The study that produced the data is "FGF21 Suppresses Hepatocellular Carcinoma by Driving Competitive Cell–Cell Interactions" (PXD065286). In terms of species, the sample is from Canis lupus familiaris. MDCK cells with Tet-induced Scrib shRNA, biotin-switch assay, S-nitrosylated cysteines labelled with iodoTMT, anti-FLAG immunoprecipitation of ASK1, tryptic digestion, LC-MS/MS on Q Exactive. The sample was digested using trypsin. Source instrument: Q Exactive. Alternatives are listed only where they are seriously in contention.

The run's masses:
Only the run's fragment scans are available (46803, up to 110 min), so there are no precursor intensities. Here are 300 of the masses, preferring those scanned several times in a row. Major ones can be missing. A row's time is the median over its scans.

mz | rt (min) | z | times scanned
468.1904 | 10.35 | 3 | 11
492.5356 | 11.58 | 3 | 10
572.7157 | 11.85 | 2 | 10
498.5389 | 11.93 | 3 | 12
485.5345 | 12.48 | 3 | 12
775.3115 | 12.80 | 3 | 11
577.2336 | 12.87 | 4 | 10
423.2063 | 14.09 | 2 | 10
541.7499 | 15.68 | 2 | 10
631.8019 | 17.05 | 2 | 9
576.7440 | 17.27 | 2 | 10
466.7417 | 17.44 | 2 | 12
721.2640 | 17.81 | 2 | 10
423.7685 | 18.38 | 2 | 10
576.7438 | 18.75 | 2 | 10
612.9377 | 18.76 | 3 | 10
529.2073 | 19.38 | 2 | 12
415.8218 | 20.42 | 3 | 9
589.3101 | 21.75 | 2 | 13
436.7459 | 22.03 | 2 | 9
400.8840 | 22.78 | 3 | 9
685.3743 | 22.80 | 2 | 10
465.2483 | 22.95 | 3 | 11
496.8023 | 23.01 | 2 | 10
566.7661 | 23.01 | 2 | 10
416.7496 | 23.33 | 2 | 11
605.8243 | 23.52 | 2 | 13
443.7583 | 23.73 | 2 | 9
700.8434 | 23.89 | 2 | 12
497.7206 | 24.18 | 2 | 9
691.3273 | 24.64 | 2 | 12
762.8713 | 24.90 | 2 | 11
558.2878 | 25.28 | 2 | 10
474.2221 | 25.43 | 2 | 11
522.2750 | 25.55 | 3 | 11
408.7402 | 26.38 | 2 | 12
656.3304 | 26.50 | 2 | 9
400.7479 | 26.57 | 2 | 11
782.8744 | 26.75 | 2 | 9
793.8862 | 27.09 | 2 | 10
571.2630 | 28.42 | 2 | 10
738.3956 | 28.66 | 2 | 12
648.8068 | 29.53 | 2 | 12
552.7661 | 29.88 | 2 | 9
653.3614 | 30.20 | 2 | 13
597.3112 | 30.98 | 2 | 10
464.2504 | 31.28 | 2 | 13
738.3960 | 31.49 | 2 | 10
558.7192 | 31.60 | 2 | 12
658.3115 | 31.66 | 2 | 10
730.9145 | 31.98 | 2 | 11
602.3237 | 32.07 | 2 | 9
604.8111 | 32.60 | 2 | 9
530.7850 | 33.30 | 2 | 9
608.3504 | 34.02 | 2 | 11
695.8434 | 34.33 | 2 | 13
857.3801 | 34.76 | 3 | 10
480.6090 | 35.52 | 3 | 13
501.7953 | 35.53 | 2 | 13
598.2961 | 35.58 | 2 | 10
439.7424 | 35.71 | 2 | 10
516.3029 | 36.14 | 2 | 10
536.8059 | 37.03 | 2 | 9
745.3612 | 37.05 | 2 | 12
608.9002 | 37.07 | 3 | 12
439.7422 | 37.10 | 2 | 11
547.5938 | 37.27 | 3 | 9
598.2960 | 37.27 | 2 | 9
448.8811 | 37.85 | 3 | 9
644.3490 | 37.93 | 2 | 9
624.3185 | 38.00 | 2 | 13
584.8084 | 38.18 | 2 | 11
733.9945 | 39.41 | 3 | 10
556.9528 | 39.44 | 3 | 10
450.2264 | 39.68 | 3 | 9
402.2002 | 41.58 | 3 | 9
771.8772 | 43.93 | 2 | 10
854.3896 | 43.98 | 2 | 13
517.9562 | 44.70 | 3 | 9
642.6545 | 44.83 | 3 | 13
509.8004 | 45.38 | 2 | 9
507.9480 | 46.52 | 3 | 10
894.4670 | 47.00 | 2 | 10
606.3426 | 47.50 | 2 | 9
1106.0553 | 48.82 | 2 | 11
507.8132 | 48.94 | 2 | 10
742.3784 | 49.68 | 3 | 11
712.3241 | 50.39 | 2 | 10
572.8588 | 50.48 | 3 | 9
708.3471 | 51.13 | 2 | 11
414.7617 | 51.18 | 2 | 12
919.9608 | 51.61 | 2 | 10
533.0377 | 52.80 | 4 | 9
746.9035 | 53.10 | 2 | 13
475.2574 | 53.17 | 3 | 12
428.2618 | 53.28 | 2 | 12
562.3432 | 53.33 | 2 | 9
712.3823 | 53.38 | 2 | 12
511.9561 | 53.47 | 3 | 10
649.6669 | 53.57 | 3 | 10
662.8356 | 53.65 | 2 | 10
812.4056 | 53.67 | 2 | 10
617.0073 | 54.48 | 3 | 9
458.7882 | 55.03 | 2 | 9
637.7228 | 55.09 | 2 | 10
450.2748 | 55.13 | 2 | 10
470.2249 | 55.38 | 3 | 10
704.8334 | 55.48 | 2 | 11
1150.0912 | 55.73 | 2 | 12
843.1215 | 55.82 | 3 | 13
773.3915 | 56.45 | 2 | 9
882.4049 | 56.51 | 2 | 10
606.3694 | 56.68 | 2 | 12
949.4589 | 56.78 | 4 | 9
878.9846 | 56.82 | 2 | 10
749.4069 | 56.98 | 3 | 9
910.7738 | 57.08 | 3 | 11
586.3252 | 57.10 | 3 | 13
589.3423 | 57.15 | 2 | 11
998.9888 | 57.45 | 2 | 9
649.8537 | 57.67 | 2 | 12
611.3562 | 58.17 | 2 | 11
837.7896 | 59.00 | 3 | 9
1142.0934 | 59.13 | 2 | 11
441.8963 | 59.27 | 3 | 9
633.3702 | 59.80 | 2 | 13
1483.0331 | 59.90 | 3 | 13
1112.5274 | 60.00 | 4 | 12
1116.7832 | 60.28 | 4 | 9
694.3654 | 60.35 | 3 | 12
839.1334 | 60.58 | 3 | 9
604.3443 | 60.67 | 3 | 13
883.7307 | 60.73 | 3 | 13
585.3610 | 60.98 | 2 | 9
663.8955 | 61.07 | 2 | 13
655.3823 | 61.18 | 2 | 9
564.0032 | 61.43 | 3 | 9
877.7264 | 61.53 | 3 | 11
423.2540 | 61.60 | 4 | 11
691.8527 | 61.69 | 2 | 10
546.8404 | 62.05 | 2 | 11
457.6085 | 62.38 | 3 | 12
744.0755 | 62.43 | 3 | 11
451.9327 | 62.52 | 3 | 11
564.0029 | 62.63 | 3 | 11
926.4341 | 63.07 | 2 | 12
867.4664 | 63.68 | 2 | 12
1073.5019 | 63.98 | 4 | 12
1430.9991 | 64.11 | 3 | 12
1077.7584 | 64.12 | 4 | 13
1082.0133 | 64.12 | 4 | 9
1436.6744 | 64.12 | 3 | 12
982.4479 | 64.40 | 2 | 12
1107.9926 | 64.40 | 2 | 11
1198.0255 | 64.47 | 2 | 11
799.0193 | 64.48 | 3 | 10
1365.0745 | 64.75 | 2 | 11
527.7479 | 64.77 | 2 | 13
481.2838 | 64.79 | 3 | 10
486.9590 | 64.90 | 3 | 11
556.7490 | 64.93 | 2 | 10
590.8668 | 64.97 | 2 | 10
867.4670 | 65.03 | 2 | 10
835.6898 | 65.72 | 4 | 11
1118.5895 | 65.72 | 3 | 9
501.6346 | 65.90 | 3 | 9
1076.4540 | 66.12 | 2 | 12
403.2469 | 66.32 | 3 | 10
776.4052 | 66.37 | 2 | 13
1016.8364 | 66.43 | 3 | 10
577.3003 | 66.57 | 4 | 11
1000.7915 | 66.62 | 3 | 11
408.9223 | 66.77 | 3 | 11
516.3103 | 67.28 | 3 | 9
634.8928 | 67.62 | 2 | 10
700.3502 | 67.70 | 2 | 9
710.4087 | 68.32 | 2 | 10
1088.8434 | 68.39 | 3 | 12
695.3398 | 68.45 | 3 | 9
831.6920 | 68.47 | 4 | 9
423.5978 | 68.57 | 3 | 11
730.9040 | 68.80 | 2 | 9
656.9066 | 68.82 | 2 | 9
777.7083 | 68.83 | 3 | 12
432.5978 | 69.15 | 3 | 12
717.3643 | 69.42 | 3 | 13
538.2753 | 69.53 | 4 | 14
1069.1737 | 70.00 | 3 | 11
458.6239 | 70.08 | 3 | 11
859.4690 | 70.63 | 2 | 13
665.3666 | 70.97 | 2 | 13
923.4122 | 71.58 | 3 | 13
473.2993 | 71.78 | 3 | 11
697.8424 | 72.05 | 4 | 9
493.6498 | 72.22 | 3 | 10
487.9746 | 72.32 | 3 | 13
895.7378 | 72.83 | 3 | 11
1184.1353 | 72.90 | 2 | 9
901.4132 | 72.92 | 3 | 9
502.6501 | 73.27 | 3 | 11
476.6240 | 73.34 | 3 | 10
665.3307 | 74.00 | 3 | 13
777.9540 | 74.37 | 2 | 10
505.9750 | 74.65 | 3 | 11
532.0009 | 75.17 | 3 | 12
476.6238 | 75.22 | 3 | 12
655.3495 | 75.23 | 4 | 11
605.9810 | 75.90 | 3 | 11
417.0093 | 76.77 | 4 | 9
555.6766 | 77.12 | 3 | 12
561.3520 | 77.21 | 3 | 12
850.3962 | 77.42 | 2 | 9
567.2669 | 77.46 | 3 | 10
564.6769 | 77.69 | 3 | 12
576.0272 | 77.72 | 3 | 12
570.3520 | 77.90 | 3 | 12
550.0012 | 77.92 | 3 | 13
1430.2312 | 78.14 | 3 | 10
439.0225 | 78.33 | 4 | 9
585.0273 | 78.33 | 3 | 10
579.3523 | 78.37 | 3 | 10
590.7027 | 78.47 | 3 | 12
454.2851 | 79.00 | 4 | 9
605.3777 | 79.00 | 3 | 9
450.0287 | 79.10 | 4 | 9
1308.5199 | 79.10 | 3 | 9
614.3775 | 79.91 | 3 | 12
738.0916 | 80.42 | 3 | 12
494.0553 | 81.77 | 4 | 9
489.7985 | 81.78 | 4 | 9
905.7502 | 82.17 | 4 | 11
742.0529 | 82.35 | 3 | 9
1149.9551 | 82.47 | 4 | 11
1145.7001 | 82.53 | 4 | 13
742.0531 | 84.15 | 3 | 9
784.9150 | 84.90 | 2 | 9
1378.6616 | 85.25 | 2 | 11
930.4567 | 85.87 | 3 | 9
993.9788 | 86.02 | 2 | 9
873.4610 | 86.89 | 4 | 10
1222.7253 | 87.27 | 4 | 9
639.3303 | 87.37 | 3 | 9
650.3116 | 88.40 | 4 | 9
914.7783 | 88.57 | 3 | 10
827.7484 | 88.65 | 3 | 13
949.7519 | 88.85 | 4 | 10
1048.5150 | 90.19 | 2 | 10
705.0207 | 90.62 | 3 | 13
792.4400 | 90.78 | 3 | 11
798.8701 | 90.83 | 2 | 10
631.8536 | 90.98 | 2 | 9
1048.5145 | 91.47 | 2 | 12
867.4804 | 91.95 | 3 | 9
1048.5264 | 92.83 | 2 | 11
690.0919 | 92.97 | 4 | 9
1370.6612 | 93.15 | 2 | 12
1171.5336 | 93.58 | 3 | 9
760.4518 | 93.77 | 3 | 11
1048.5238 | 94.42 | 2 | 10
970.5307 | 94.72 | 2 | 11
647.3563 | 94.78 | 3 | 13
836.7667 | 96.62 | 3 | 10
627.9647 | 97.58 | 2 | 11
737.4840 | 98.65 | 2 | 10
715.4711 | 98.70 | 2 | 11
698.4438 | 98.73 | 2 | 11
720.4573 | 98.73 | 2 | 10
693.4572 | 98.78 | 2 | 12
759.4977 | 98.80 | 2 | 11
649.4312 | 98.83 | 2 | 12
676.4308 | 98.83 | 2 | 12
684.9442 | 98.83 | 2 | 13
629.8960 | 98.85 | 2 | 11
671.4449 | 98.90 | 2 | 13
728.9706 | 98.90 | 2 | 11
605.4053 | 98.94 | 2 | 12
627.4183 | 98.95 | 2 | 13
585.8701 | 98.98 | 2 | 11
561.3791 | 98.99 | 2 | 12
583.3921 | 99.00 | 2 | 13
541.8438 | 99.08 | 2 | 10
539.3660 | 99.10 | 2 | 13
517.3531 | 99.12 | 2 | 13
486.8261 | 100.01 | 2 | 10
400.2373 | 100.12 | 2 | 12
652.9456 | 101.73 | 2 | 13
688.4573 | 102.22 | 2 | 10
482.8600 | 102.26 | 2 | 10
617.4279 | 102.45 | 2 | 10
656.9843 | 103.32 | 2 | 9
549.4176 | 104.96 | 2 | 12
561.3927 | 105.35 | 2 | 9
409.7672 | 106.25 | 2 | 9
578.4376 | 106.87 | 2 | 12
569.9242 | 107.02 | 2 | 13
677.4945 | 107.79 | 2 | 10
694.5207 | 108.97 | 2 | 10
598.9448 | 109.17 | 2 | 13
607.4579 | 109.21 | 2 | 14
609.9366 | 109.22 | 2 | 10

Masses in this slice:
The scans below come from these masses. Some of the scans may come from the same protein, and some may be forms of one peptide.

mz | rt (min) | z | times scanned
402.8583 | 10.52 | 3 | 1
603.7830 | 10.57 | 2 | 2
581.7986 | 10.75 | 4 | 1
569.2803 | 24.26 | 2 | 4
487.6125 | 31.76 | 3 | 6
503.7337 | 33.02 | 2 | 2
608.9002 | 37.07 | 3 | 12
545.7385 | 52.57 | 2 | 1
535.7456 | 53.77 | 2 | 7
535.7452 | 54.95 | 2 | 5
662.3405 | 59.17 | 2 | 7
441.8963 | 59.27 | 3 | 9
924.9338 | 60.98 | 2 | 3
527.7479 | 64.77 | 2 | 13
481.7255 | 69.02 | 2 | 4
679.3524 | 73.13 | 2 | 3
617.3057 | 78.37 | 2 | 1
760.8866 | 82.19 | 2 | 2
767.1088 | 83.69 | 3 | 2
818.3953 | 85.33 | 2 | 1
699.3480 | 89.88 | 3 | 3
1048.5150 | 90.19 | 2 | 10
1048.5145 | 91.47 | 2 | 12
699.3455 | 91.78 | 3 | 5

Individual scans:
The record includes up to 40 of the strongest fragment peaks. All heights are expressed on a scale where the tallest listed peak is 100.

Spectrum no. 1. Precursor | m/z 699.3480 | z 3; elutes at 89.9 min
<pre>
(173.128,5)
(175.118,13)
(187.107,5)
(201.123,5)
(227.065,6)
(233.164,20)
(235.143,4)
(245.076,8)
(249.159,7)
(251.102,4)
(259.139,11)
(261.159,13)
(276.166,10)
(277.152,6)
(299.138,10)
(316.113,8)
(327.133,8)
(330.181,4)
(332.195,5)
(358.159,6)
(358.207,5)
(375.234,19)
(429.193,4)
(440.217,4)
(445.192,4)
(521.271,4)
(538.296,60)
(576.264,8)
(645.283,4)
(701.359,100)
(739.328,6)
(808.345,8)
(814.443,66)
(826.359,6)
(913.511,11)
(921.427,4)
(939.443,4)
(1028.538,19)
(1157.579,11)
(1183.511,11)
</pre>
Proposed peptide: FLAEDYSLEDVLYYVTR
Estimated confidence: 99%
Competing matches: none
Interpreted peaks: 175.118 = y1, 276.166 = y2, 375.234 = y3, 538.296 = y4, 701.359 = y5, 814.443 = y6, 913.511 = y7, 1028.538 = y8, 1157.579 = y9, 261.159 = b2, 332.195 = b3, 576.264 = b5, 739.328 = b6, 826.359 = b7, 939.443 = b8, 1183.511 = b10, 259.139 = y2-NH3, 358.207 = y3-NH3, 521.271 = y4-NH3, 808.345 = b7-H2O, 921.427 = b8-H2O, 233.164 = a2, 173.128 = int SL-CO, 201.123 = int SL, 227.065 = int ED-H2O, 245.076 = int ED, 249.159 = int LY-CO, 251.102 = int YS, 277.152 = int LY, 299.138 = int YY-CO, 316.113 = int AED, 327.133 = int YY, 358.159 = int LED, 429.193 = int LAED, 440.217 = int LYY, 445.192 = int SLED

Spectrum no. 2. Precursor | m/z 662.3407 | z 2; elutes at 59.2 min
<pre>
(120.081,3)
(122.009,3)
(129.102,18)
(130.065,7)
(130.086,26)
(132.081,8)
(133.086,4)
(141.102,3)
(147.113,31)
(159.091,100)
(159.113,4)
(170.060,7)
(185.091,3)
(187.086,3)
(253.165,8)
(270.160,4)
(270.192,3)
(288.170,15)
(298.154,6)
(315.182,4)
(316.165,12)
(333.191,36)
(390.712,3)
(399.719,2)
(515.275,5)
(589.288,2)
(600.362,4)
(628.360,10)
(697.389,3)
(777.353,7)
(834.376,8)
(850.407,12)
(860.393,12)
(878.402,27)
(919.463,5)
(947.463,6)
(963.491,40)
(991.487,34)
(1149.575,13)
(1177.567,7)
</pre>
Proposed peptide: LRGGMLC[+45.9877]TLWK
Estimated confidence: 90%
Competing matches: none
Interpreted peaks: 147.113 = y1, 333.191 = y2, 270.192 = b2, 515.275 = b5, 628.360 = b6, 777.353 = b7, 878.402 = b8, 991.487 = b9, 1177.567 = b10, 589.288 = b10++, 129.102 = y1-H2O, 130.086 = y1-NH3, 315.182 = y2-H2O, 316.165 = y2-NH3, 253.165 = b2-NH3, 860.393 = b8-H2O, 600.362 = a6, 850.407 = a8, 963.491 = a9, 1149.575 = a10, 159.091 = W immonium

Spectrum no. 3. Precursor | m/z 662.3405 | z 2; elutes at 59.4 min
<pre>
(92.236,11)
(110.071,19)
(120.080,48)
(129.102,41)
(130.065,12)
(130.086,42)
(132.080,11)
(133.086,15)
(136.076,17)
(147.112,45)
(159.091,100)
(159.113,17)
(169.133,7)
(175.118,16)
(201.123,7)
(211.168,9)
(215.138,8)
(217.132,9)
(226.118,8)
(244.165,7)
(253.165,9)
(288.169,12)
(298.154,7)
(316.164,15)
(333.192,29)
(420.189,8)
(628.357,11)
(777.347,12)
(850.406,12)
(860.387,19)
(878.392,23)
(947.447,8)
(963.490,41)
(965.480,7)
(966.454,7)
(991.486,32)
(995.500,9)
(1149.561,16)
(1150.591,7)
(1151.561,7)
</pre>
Same precursor as scan 2 and at about the same time. Shared peaks include that scan's b6, b7, b8, b9, y1 and y2.
Proposed peptide: LRGGMLC[+45.9877]TLWK
Estimated confidence: 90%
Competing matches: none
Interpreted peaks: 147.112 = y1, 333.192 = y2, 628.357 = b6, 777.347 = b7, 878.392 = b8, 991.486 = b9, 129.102 = y1-H2O, 130.086 = y1-NH3, 316.164 = y2-NH3, 253.165 = b2-NH3, 860.387 = b8-H2O, 850.406 = a8, 963.490 = a9, 215.138 = int TL, 159.091 = W immonium

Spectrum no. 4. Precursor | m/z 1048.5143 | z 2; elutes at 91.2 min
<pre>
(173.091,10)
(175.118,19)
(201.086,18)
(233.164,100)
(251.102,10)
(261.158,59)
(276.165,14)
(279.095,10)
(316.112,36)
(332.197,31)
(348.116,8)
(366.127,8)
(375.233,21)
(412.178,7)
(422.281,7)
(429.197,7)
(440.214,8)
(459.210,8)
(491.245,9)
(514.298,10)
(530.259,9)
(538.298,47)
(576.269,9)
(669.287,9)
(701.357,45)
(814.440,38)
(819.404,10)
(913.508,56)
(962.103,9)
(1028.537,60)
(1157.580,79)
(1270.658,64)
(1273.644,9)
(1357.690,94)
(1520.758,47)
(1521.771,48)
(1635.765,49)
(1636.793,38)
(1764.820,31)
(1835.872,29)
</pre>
The same neutral mass as scan 1, at another charge. Shared peaks include scan 1's y2, y3, y4, y5, y6, y7, y8 and y9.
Proposed peptide: FLAEDYSLEDVLYYVTR
Estimated confidence: 99%
Competing matches: none
Interpreted peaks: 175.118 = y1, 276.165 = y2, 375.233 = y3, 538.298 = y4, 701.357 = y5, 814.440 = y6, 913.508 = y7, 1028.537 = y8, 1157.580 = y9, 1270.658 = y10, 1357.690 = y11, 1520.758 = y12, 1635.765 = y13, 1764.820 = y14, 1835.872 = y15, 261.158 = b2, 332.197 = b3, 576.269 = b5, 233.164 = a2, 173.091 = int AE-CO, 201.086 = int AE, 251.102 = int YS, 279.095 = int DY, 316.112 = int AED, 348.116 = int DYS-H2O, 366.127 = int DYS, 429.197 = int LAED, 440.214 = int LYY, 491.245 = int DVLY, 1521.771 = y12 isotope

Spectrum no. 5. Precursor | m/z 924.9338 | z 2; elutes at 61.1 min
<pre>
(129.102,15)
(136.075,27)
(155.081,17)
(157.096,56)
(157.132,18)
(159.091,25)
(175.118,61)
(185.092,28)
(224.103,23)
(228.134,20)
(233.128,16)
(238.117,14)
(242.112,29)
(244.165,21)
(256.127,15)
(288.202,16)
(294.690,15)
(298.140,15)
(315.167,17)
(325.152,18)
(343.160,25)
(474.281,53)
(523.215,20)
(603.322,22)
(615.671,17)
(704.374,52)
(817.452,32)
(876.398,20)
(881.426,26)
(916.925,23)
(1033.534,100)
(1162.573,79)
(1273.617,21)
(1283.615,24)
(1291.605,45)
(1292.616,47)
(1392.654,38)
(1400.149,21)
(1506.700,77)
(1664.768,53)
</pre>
Proposed peptide: SPGTNTEESELTEWLR
Estimated confidence: 99%
Competing matches: none
Interpreted peaks: 175.118 = y1, 288.202 = y2, 474.281 = y3, 603.322 = y4, 704.374 = y5, 817.452 = y6, 1033.534 = y8, 1162.573 = y9, 1291.605 = y10, 1392.654 = y11, 1506.700 = y12, 1664.768 = y14, 881.426 = y15++, 185.092 = b2, 242.112 = b3, 343.160 = b4, 224.103 = b3-H2O, 325.152 = b4-H2O, 157.096 = a2, 315.167 = a4, 155.081 = int PG, 238.117 = int PGT-H2O, 256.127 = int PGT, 159.091 = W immonium, 1292.616 = y10 isotope

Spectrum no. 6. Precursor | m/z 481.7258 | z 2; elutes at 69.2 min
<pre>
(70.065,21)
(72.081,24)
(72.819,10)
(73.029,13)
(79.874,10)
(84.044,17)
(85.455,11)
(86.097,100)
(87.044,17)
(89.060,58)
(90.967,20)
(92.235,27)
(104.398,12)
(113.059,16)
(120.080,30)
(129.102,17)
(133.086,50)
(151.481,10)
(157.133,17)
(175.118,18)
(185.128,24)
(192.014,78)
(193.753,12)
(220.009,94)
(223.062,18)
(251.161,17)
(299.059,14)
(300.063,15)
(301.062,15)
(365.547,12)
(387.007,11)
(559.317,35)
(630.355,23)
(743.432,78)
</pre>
Proposed peptide: none found

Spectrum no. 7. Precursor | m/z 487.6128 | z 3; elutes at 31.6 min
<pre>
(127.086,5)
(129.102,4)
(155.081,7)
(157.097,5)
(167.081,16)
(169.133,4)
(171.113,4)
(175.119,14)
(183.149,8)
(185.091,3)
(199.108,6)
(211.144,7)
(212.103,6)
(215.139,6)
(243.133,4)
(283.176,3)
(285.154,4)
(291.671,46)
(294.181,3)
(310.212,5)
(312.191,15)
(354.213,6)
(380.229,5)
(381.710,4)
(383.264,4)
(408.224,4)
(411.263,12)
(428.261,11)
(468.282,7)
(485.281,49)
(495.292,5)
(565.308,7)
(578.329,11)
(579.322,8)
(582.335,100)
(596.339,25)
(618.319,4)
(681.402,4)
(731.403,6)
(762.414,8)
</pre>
Proposed peptide: TPIVGQPSVPGGPVR
Estimated confidence: 75%
Competing matches: none
Interpreted peaks: 175.119 = y1, 428.261 = y4, 485.281 = y5, 582.335 = y6, 291.671 = y6++, 681.402 = y7, 199.108 = b2, 312.191 = b3, 411.263 = b4, 468.282 = b5, 596.339 = b6, 354.213 = y3-NH3, 565.308 = y6-NH3, 294.181 = b3-H2O, 578.329 = b6-H2O, 762.414 = b8-H2O, 171.113 = a2, 383.264 = a4, 127.086 = int PG-CO, 129.102 = int VG-CO, 155.081 = int PG, 157.097 = int VG, 167.081 = int PS-H2O, 183.149 = int PI-CO, 185.091 = int PS, 211.144 = int PI, 212.103 = int PGG, 285.154 = int VGQ, 310.212 = int PIV, 408.224 = int PGGPV, 495.292 = int PIVGQ

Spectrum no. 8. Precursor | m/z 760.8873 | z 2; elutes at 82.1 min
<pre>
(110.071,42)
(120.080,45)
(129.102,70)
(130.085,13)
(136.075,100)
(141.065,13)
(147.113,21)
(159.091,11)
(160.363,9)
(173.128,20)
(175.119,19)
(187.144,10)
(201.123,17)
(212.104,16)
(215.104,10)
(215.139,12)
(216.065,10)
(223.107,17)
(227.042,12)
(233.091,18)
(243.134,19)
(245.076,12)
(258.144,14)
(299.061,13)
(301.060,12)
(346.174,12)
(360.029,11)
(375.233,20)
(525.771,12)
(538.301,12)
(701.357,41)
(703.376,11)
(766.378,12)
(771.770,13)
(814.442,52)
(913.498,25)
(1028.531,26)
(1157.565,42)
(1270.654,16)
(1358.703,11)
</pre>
Relative to scan 4, this peptide measures about 575.25 Da lighter. Recurring here: scan 4's y3, y4, y5, y6, y7, y8, y9 and y10.
Proposed peptide: YSLEDVLYYVTR
Estimated confidence: 99%
Competing matches: none
Interpreted peaks: 175.119 = y1, 375.233 = y3, 538.301 = y4, 701.357 = y5, 814.442 = y6, 913.498 = y7, 1028.531 = y8, 1157.565 = y9, 1270.654 = y10, 233.091 = b2-H2O, 346.174 = b3-H2O, 223.107 = a2, 173.128 = int SL-CO, 201.123 = int SL, 215.139 = int LE-CO, 243.134 = int LE, 245.076 = int ED, 136.075 = Y immonium

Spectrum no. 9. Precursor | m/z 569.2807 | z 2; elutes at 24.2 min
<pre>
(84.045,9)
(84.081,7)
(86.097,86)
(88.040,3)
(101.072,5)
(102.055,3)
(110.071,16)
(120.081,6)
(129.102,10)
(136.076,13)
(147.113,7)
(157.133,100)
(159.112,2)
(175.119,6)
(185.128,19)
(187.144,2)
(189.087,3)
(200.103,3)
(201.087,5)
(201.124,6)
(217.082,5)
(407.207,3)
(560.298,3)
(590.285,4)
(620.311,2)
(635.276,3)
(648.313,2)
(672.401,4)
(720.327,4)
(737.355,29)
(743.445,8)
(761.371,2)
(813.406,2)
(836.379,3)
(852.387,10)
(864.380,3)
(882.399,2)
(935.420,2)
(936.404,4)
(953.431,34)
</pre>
Proposed peptide: AITDFRDTQA
Estimated confidence: 90%
Competing matches: none
Interpreted peaks: 590.285 = y5, 737.355 = y6, 852.387 = y7, 953.431 = y8, 185.128 = b2, 200.103 = y2-H2O, 201.087 = y2-NH3, 720.327 = y6-NH3, 935.420 = y8-H2O, 936.404 = y8-NH3, 157.133 = a2, 189.087 = int TD-CO, 217.082 = int TD, 84.045 = Q-NH3 immonium, 86.097 = L/I immonium, 88.040 = D immonium, 101.072 = Q immonium, 120.081 = F immonium

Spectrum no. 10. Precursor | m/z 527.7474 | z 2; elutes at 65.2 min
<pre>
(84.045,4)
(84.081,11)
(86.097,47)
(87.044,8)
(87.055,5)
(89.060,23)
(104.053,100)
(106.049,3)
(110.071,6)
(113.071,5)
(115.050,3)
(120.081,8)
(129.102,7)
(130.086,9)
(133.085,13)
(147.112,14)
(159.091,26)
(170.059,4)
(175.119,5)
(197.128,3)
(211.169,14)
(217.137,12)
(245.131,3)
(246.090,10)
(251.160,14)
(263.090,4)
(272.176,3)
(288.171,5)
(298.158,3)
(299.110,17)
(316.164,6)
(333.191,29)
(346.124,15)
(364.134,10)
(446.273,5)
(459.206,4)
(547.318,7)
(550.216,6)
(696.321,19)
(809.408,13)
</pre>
Against scan 2, this peptide measures about 269.19 Da lighter. Shared peaks include scan 2's y1 and y2. Shifted by that mass: that scan's b5 to 246.090 (b3 here).
Proposed peptide: GGMLC[+45.9877]TLWK
Estimated confidence: 90%
Competing matches: none
Interpreted peaks: 147.112 = y1, 333.191 = y2, 446.273 = y3, 547.318 = y4, 696.321 = y5, 809.408 = y6, 115.050 = b2, 246.090 = b3, 129.102 = y1-H2O, 130.086 = y1-NH3, 316.164 = y2-NH3, 87.055 = a2, 217.137 = int ML-CO, 245.131 = int ML, 263.090 = int LC[+45.9877], 346.124 = int LC[+45.9877]T-H2O, 364.134 = int LC[+45.9877]T, 550.216 = int C[+45.9877]TLW, 84.081 = K-NH3 immonium, 86.097 = L/I immonium, 104.053 = M immonium, 159.091 = W immonium

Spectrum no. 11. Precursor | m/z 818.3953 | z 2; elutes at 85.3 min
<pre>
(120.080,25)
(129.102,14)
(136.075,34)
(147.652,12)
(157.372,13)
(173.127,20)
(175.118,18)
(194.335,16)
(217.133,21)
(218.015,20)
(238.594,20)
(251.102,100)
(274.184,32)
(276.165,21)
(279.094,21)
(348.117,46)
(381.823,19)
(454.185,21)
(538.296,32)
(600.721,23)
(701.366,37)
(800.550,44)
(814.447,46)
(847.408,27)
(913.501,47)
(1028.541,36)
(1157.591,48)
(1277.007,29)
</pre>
Against scan 8, the neutral mass is about 115.02 Da heavier. Shared peaks include that scan's y1, y4, y5, y6, y7, y8 and y9.
Proposed peptide: DYSLEDVLYYVTR
Estimated confidence: 99%
Competing matches: none
Interpreted peaks: 175.118 = y1, 276.165 = y2, 538.296 = y4, 701.366 = y5, 814.447 = y6, 913.501 = y7, 1028.541 = y8, 1157.591 = y9, 279.094 = b2, 348.117 = b3-H2O, 251.102 = a2, 136.075 = Y immonium

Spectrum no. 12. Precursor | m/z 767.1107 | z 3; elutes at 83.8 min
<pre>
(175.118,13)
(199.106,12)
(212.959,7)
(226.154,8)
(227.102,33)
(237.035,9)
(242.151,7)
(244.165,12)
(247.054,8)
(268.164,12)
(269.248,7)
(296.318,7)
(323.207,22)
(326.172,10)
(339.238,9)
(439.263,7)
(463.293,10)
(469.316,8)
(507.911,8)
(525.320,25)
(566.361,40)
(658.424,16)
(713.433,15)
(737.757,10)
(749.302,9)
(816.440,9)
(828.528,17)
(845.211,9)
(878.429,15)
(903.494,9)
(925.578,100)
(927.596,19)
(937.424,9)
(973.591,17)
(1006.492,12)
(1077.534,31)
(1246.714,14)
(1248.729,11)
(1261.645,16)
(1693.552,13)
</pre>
Proposed peptide: DELLAQHAAGALALPGLVAVLTR
Estimated confidence: 90%
Competing matches: none
Interpreted peaks: 175.118 = y1, 658.424 = y6, 828.528 = y8, 925.578 = y9, 463.293 = y9++, 878.429 = b8, 1006.492 = b10, 1077.534 = b11, 1261.645 = b13, 242.151 = int GAL, 268.164 = int LPG

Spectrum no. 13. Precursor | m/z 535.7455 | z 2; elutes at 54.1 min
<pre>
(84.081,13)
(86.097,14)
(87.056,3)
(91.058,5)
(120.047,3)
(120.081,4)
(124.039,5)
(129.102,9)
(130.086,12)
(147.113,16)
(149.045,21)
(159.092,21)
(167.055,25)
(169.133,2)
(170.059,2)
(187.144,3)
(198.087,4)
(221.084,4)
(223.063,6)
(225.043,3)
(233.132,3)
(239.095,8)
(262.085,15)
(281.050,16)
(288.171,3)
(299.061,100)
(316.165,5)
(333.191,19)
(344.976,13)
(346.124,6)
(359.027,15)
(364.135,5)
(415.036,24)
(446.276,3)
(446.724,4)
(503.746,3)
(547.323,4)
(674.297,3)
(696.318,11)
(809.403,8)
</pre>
Against scan 10, the neutral mass is about 16.00 Da heavier. Shared peaks include that scan's y1, y2, y3, y4, y5 and y6. Moved by the same mass: scan 10's b3 to 262.085.
Proposed peptide: GGM[+15.9949]LC[+45.9877]TLWK
Estimated confidence: 90%
Competing matches: none
Interpreted peaks: 147.113 = y1, 333.191 = y2, 446.276 = y3, 547.323 = y4, 696.318 = y5, 809.403 = y6, 262.085 = b3, 129.102 = y1-H2O, 130.086 = y1-NH3, 316.165 = y2-NH3, 198.087 = b3-CH4SO, 674.297 = b7-CH4SO, 87.056 = a2, 503.746 = p-CH4SO++, 346.124 = int LC[+45.9877]T-H2O, 364.135 = int LC[+45.9877]T, 84.081 = K-NH3 immonium, 86.097 = L/I immonium, 159.092 = W immonium

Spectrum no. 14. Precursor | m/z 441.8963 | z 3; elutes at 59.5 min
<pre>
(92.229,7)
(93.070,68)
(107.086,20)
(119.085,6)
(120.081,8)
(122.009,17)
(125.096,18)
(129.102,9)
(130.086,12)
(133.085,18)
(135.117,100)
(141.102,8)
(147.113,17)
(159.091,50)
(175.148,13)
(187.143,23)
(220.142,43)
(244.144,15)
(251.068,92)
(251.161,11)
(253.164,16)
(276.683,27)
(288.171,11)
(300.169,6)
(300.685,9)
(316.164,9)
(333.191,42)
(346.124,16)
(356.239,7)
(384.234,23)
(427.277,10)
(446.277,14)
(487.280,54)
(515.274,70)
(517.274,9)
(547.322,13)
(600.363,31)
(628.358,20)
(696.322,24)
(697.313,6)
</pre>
The same neutral mass as scan 2, in a different charge state and at about the same time. Recurring here: scan 2's b5, b6, y1 and y2.
Proposed peptide: LRGGMLC[+45.9877]TLWK
Estimated confidence: 90%
Competing matches: none
Interpreted peaks: 147.113 = y1, 333.191 = y2, 446.277 = y3, 547.322 = y4, 696.322 = y5, 384.234 = b4, 515.274 = b5, 628.358 = b6, 129.102 = y1-H2O, 130.086 = y1-NH3, 316.164 = y2-NH3, 253.164 = b2-NH3, 356.239 = a4, 487.280 = a5, 600.363 = a6, 159.091 = W immonium

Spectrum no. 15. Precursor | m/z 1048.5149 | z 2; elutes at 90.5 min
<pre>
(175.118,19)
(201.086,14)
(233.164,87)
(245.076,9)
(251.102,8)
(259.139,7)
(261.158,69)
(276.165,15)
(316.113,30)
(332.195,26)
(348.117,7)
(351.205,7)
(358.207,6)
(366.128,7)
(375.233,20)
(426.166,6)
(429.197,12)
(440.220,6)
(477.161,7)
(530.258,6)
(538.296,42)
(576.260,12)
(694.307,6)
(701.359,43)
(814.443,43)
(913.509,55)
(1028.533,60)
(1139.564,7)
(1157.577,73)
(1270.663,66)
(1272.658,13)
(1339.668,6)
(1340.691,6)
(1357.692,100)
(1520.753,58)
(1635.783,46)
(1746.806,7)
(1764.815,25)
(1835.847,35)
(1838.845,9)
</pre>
The same precursor as scan 4. Recurring here: that scan's y8, y9, y10, y11, y12, y13, y14 and y15.
Proposed peptide: FLAEDYSLEDVLYYVTR
Estimated confidence: 99%
Competing matches: none
Interpreted peaks: 175.118 = y1, 276.165 = y2, 375.233 = y3, 538.296 = y4, 701.359 = y5, 814.443 = y6, 913.509 = y7, 1028.533 = y8, 1157.577 = y9, 1270.663 = y10, 1357.692 = y11, 1520.753 = y12, 1635.783 = y13, 1764.815 = y14, 1835.847 = y15, 261.158 = b2, 332.195 = b3, 576.260 = b5, 259.139 = y2-NH3, 358.207 = y3-NH3, 1139.564 = y9-H2O, 1746.806 = y14-H2O, 233.164 = a2, 201.086 = int AE, 245.076 = int ED, 251.102 = int YS, 316.113 = int AED, 348.117 = int DYS-H2O, 366.128 = int DYS, 429.197 = int LAED

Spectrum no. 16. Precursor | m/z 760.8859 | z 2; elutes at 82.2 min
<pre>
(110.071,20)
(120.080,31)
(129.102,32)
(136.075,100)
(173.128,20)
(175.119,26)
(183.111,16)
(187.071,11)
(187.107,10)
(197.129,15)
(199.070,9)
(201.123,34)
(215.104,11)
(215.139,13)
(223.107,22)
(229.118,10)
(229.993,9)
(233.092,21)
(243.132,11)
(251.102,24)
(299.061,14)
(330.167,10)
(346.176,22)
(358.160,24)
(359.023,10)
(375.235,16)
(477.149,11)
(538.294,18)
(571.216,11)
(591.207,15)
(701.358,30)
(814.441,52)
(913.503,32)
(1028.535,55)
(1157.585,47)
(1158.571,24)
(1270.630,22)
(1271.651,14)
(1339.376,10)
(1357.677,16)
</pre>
The same precursor as scan 8 and at about the same time. The peaks in common include scan 8's y1, y3, y4, y5, y6, y7, y8 and y9.
Proposed peptide: YSLEDVLYYVTR
Estimated confidence: 99%
Competing matches: none
Interpreted peaks: 175.119 = y1, 375.235 = y3, 538.294 = y4, 701.358 = y5, 814.441 = y6, 913.503 = y7, 1028.535 = y8, 1157.585 = y9, 1357.677 = y11, 251.102 = b2, 233.092 = b2-H2O, 346.176 = b3-H2O, 223.107 = a2, 173.128 = int SL-CO, 183.111 = int SL-H2O, 187.107 = int DV-CO, 201.123 = int SL, 215.104 = int DV, 215.139 = int LE-CO, 243.132 = int LE, 330.167 = int SLE, 358.160 = int LED, 136.075 = Y immonium

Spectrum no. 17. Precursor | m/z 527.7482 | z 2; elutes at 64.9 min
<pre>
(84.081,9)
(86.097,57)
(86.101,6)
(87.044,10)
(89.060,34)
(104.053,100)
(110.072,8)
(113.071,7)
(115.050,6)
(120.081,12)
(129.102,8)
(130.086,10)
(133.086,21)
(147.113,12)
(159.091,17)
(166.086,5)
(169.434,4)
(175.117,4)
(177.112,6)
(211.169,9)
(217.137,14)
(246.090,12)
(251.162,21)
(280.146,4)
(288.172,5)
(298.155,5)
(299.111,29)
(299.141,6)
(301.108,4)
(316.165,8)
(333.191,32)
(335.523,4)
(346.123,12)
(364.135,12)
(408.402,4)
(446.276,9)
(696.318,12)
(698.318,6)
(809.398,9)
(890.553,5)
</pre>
Same precursor as scan 10 and at about the same time. The peaks in common include that scan's b2, b3, y1, y2, y3, y5 and y6.
Proposed peptide: GGMLC[+45.9877]TLWK
Estimated confidence: 90%
Competing matches: none
Interpreted peaks: 147.113 = y1, 333.191 = y2, 446.276 = y3, 696.318 = y5, 809.398 = y6, 115.050 = b2, 246.090 = b3, 129.102 = y1-H2O, 130.086 = y1-NH3, 316.165 = y2-NH3, 346.123 = int LC[+45.9877]T-H2O, 364.135 = int LC[+45.9877]T, 84.081 = K-NH3 immonium, 86.097 = L/I immonium, 104.053 = M immonium, 159.091 = W immonium

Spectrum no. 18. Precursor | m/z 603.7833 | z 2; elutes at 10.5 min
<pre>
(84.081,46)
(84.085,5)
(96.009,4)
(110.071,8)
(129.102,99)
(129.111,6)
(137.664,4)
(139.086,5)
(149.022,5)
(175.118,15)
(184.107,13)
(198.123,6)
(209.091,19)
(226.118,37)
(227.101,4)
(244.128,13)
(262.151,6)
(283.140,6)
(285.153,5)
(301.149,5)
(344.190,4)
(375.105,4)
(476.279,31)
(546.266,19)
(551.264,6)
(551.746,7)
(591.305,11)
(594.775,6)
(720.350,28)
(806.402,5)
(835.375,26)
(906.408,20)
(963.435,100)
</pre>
Proposed peptide: DKGADEDTISR
Estimated confidence: 99%
Competing matches: none
Interpreted peaks: 175.118 = y1, 262.151 = y2, 476.279 = y4, 591.305 = y5, 720.350 = y6, 835.375 = y7, 906.408 = y8, 963.435 = y9, 546.266 = y10++, 244.128 = b2, 301.149 = b3, 226.118 = b2-H2O, 227.101 = b2-NH3, 283.140 = b3-H2O, 594.775 = p-H2O++, 84.081 = K-NH3 immonium

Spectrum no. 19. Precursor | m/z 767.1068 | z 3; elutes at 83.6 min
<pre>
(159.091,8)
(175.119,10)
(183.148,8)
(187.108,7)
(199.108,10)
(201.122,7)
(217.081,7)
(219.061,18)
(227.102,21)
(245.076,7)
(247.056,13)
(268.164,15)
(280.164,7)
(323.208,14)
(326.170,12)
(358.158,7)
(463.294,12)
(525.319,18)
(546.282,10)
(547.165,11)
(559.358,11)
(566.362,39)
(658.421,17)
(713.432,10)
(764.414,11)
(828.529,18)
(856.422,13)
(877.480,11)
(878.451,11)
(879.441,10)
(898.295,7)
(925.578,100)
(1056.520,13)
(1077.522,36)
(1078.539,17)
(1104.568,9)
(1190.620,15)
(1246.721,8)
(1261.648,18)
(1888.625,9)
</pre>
Same precursor as scan 12 and at about the same time. Recurring here: scan 12's b11, b13, y1, y6, y8, y9 and y9++.
Proposed peptide: DELLAQHAAGALALPGLVAVLTR
Estimated confidence: 99%
Competing matches: none
Interpreted peaks: 175.119 = y1, 559.358 = y5, 658.421 = y6, 828.529 = y8, 925.578 = y9, 463.294 = y9++, 245.076 = b2, 358.158 = b3, 878.451 = b8, 1077.522 = b11, 1190.620 = b12, 1261.648 = b13, 217.081 = a2, 268.164 = int LPG

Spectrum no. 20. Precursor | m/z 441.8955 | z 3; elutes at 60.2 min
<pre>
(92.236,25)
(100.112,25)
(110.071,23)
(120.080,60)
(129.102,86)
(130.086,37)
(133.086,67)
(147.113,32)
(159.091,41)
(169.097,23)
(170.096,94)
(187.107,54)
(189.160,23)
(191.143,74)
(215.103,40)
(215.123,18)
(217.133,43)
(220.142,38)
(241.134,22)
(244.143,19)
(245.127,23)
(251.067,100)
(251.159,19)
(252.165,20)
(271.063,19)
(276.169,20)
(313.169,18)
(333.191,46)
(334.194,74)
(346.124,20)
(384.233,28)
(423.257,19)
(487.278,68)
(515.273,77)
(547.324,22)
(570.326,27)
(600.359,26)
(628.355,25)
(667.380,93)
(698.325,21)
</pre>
The same neutral mass as scan 3, at another charge. The peaks in common include that scan's b6, y1 and y2.
Proposed peptide: LRGGMLC[+45.9877]TLWK
Estimated confidence: 90%
Competing matches: none
Interpreted peaks: 147.113 = y1, 333.191 = y2, 547.324 = y4, 384.233 = b4, 515.273 = b5, 628.355 = b6, 129.102 = y1-H2O, 130.086 = y1-NH3, 487.278 = a5, 600.359 = a6, 159.091 = W immonium

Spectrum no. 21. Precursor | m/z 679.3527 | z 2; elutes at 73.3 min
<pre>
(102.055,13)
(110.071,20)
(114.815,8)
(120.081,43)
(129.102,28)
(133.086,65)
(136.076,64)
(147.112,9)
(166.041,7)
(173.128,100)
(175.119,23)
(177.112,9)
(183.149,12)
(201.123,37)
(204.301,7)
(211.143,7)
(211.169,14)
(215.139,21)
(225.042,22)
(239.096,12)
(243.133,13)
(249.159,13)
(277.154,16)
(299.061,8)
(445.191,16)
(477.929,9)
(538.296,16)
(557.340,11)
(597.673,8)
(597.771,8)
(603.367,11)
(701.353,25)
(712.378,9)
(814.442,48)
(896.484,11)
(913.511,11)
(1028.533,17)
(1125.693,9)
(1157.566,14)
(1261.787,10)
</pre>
Against scan 16, the neutral mass is about 163.07 Da lighter. Recurring here: that scan's y1, y4, y5, y6, y7, y8 and y9.
Proposed peptide: SLEDVLYYVTR
Estimated confidence: 99%
Competing matches: none
Interpreted peaks: 175.119 = y1, 538.296 = y4, 701.353 = y5, 814.442 = y6, 913.511 = y7, 1028.533 = y8, 1157.566 = y9, 201.123 = b2, 445.191 = b4, 896.484 = y7-NH3, 173.128 = a2, 215.139 = int LE-CO, 243.133 = int LE, 249.159 = int LY-CO, 277.154 = int LY, 102.055 = E immonium, 136.076 = Y immonium

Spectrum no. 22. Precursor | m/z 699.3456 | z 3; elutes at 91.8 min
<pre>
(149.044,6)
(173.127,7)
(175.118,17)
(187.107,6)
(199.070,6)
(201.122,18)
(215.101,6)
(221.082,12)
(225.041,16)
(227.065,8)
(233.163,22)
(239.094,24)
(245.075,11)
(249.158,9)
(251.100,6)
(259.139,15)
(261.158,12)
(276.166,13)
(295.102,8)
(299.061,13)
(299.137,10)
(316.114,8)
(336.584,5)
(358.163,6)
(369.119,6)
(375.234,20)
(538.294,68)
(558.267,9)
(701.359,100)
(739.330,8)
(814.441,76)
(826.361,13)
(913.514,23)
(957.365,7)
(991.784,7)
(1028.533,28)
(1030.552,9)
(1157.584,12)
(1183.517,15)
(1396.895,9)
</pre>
Same neutral mass as scan 15, in a different charge state. Shared peaks include scan 15's y2, y3, y4, y5, y6, y7, y8 and y9.
Proposed peptide: FLAEDYSLEDVLYYVTR
Estimated confidence: 99%
Competing matches: none
Interpreted peaks: 175.118 = y1, 276.166 = y2, 375.234 = y3, 538.294 = y4, 701.359 = y5, 814.441 = y6, 913.514 = y7, 1028.533 = y8, 1157.584 = y9, 261.158 = b2, 739.330 = b6, 826.361 = b7, 1183.517 = b10, 259.139 = y2-NH3, 558.267 = b5-H2O, 233.163 = a2, 173.127 = int SL-CO, 187.107 = int DV-CO, 201.122 = int SL, 215.101 = int DV, 227.065 = int ED-H2O, 245.075 = int ED, 251.100 = int YS, 316.114 = int AED

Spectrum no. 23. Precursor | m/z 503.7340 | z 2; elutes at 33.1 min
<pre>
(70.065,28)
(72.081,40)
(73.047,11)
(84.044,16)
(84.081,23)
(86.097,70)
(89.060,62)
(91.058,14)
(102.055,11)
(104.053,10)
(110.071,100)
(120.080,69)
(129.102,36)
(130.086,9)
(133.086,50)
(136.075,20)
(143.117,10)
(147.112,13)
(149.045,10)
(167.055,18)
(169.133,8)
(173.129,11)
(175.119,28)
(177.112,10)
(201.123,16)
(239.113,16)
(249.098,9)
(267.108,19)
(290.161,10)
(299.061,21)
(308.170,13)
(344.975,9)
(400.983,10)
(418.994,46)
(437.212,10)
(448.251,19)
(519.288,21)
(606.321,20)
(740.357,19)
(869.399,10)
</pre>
Proposed peptide: HEGVFIC[+45.9877]R
Estimated confidence: 90%
Competing matches: none
Interpreted peaks: 175.119 = y1, 740.357 = y6, 869.399 = y7, 267.108 = b2, 249.098 = b2-H2O, 239.113 = a2, 72.081 = V immonium, 84.044 = E-H2O immonium, 86.097 = L/I immonium, 102.055 = E immonium, 110.071 = H immonium, 120.080 = F immonium

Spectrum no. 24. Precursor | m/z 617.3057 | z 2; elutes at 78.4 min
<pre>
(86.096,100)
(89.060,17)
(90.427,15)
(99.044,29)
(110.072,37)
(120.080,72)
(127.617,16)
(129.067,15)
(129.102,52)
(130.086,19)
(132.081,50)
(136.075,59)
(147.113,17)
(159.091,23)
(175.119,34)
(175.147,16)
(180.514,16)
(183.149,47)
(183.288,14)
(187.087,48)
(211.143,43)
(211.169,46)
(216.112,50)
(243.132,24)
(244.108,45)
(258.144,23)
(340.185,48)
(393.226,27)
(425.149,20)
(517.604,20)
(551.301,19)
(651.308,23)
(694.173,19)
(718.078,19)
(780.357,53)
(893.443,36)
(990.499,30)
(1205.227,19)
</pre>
Proposed peptide: GWPLELLC[+45.9877]EK
Estimated confidence: 90%
Competing matches: none
Interpreted peaks: 147.113 = y1, 425.149 = y3, 651.308 = y5, 780.357 = y6, 893.443 = y7, 990.499 = y8, 244.108 = b2, 129.102 = y1-H2O, 130.086 = y1-NH3, 258.144 = y2-H2O, 216.112 = a2, 340.185 = int PLE, 86.096 = L/I immonium, 159.091 = W immonium

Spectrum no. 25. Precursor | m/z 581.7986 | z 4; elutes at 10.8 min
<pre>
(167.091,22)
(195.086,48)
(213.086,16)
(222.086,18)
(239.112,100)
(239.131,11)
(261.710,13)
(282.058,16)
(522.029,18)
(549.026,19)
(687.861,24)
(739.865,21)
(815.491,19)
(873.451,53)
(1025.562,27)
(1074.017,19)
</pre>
Proposed peptide: THKPDPGLSQHTSSRPPEPQK
Estimated confidence: 60%
Competing matches: none
Interpreted peaks: 739.865 = y13++, 873.451 = y16++, 239.112 = b2

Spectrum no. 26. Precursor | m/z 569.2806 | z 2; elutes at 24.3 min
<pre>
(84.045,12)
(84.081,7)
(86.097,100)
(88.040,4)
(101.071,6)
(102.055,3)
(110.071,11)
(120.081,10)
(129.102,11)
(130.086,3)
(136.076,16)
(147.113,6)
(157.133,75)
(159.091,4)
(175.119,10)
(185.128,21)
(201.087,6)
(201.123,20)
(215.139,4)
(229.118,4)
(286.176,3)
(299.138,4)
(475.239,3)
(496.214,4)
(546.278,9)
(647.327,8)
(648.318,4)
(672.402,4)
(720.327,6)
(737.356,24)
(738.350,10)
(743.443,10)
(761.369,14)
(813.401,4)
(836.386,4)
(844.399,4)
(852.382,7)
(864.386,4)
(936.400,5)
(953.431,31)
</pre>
Same precursor as scan 9 and at about the same time. Shared peaks include that scan's b2, y6, y7 and y8.
Proposed peptide: AITDFRDTQA
Estimated confidence: 90%
Competing matches: none
Interpreted peaks: 737.356 = y6, 852.382 = y7, 953.431 = y8, 185.128 = b2, 286.176 = b3, 201.087 = y2-NH3, 720.327 = y6-NH3, 936.400 = y8-NH3, 157.133 = a2, 215.139 = int IT, 84.045 = Q-NH3 immonium, 86.097 = L/I immonium, 88.040 = D immonium, 101.071 = Q immonium, 120.081 = F immonium

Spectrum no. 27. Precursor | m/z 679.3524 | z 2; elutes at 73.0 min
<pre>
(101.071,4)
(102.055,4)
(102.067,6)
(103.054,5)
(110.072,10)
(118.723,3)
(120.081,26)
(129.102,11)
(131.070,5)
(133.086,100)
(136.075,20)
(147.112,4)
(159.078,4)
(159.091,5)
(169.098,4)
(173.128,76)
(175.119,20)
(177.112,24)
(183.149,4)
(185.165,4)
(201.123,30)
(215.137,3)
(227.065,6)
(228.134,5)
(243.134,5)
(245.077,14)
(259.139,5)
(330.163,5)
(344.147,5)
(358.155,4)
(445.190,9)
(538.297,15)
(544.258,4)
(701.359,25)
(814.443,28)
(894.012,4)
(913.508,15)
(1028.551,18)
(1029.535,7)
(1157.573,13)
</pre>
The same precursor as scan 21 and at about the same time. Recurring here: scan 21's b4, y1, y4, y5, y6, y7, y8 and y9.
Proposed peptide: SLEDVLYYVTR
Estimated confidence: 99%
Competing matches: none
Interpreted peaks: 175.119 = y1, 538.297 = y4, 701.359 = y5, 814.443 = y6, 913.508 = y7, 1028.551 = y8, 1157.573 = y9, 201.123 = b2, 330.163 = b3, 445.190 = b4, 544.258 = b5, 259.139 = y2-NH3, 173.128 = a2, 215.137 = int LE-CO, 227.065 = int ED-H2O, 243.134 = int LE, 245.077 = int ED, 344.147 = int EDV, 102.055 = E immonium, 136.075 = Y immonium

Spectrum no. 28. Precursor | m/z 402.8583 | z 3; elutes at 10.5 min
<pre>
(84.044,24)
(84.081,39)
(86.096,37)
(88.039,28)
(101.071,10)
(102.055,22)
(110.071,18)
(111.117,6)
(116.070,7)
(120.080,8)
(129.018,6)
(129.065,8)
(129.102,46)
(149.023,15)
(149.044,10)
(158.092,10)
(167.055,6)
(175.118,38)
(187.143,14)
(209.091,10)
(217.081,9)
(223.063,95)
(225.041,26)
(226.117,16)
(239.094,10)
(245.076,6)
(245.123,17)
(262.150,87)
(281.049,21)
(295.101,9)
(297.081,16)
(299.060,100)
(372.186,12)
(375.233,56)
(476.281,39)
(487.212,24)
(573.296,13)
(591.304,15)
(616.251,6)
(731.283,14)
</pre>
The same neutral mass as scan 18, in a different charge state and at about the same time. The peaks in common include scan 18's y1, y2, y4 and y5.
Proposed peptide: DKGADEDTISR
Estimated confidence: 98%
Competing matches: none
Interpreted peaks: 175.118 = y1, 262.150 = y2, 375.233 = y3, 476.281 = y4, 591.304 = y5, 372.186 = b4, 487.212 = b5, 616.251 = b6, 731.283 = b7, 158.092 = y1-NH3, 245.123 = y2-NH3, 573.296 = y5-H2O, 226.117 = b2-H2O, 88.039 = a1, 101.071 = int GA-CO, 129.065 = int GA, 217.081 = int DT, 245.076 = int DE, 84.044 = E-H2O immonium, 84.081 = K-NH3 immonium, 86.096 = L/I immonium, 102.055 = E immonium

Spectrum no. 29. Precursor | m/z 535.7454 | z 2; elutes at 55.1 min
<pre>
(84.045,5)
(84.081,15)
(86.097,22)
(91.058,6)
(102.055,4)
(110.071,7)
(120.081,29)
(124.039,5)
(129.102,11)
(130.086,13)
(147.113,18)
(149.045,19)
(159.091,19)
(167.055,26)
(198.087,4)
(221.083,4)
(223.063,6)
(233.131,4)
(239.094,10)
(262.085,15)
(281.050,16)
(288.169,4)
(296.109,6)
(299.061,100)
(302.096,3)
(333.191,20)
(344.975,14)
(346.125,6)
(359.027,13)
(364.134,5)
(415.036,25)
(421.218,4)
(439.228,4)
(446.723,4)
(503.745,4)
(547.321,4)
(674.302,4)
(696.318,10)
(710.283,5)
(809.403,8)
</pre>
Same precursor as scan 13. Recurring here: that scan's b3, y1, y2, y4, y5 and y6.
Proposed peptide: GGM[+15.9949]LC[+45.9877]TLWK
Estimated confidence: 90%
Competing matches: none
Interpreted peaks: 147.113 = y1, 333.191 = y2, 547.321 = y4, 696.318 = y5, 809.403 = y6, 262.085 = b3, 129.102 = y1-H2O, 130.086 = y1-NH3, 198.087 = b3-CH4SO, 674.302 = b7-CH4SO, 503.745 = p-CH4SO++, 346.125 = int LC[+45.9877]T-H2O, 364.134 = int LC[+45.9877]T, 84.081 = K-NH3 immonium, 86.097 = L/I immonium, 159.091 = W immonium

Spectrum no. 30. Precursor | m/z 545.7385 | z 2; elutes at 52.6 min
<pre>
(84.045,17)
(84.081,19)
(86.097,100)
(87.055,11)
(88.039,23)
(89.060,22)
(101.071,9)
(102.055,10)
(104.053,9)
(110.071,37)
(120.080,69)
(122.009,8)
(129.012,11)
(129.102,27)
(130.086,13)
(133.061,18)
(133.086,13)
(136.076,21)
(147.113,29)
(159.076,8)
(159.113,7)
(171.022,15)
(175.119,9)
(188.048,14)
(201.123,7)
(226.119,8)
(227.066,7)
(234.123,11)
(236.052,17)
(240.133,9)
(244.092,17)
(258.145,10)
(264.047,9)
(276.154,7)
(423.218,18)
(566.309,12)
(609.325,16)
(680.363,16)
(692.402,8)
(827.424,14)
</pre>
Proposed peptide: NC[+45.9877]FASVFEK
Estimated confidence: 90%
Competing matches: none
Interpreted peaks: 147.113 = y1, 276.154 = y2, 423.218 = y3, 609.325 = y5, 680.363 = y6, 827.424 = y7, 264.047 = b2, 129.102 = y1-H2O, 130.086 = y1-NH3, 258.145 = y2-H2O, 87.055 = a1, 236.052 = a2, 84.045 = E-H2O immonium, 84.081 = K-NH3 immonium, 102.055 = E immonium, 120.080 = F immonium

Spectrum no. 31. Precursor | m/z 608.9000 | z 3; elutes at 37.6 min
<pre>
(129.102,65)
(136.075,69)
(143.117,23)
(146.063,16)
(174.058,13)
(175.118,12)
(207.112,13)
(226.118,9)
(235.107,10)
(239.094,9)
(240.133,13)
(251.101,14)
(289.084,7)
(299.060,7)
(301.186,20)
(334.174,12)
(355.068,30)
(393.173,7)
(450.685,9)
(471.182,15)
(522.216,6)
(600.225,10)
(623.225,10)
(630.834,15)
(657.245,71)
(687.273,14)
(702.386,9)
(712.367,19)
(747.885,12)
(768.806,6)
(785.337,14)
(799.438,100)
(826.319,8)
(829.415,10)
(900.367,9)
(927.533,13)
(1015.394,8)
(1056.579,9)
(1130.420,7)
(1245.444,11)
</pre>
Proposed peptide: unknown

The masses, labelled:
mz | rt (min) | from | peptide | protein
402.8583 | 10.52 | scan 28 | DKGADEDTISR | MAP3K5
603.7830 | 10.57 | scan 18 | DKGADEDTISR | MAP3K5
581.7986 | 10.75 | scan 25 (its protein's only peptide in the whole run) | THKPDPGLSQHTSSRPPEPQK (uncertain) | TJP2, if the peptide is right (rests on one peptide)
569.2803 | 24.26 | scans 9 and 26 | AITDFRDTQA | MAP3K5
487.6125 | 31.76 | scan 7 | TPIVGQPSVPGGPVR (uncertain) | -
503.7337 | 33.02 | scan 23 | HEGVFIC[+45.9877]R | Fibrillarin (A0A8C0LY31)
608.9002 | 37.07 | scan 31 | unknown | -
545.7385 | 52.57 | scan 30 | NC[+45.9877]FASVFEK | ARPC2
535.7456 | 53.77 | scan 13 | GGM[+15.9949]LC[+45.9877]TLWK | MAP3K5
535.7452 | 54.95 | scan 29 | GGM[+15.9949]LC[+45.9877]TLWK | MAP3K5
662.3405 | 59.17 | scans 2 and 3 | LRGGMLC[+45.9877]TLWK | MAP3K5
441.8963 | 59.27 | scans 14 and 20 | LRGGMLC[+45.9877]TLWK | MAP3K5
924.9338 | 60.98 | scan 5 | SPGTNTEESELTEWLR | MAP3K5
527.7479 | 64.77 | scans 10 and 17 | GGMLC[+45.9877]TLWK | MAP3K5
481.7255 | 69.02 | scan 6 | unknown | -
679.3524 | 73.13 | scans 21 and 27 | SLEDVLYYVTR | MAP3K5
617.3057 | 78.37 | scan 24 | GWPLELLC[+45.9877]EK | ILF3
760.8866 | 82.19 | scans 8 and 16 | YSLEDVLYYVTR | MAP3K5
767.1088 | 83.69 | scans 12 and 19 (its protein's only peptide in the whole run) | DELLAQHAAGALALPGLVAVLTR | PLEC (rests on one peptide)
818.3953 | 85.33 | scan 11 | DYSLEDVLYYVTR | MAP3K5
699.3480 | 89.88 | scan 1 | FLAEDYSLEDVLYYVTR | MAP3K5
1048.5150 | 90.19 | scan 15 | FLAEDYSLEDVLYYVTR | MAP3K5
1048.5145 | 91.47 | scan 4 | FLAEDYSLEDVLYYVTR | MAP3K5
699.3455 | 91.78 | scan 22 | FLAEDYSLEDVLYYVTR | MAP3K5

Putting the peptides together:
- Scans 1, 2, 3, 4, 5, 8, 9, 10, 11, 13, 14, 15, 16, 17, 18, 20, 21, 22, 26, 27, 28 and 29: 9 peptides of mitogen-activated protein kinase kinase kinase (MAP3K5, A0A8C0RVK6). These scans cover residues 1295-1338 and 1346-1366 of its 1366 residues.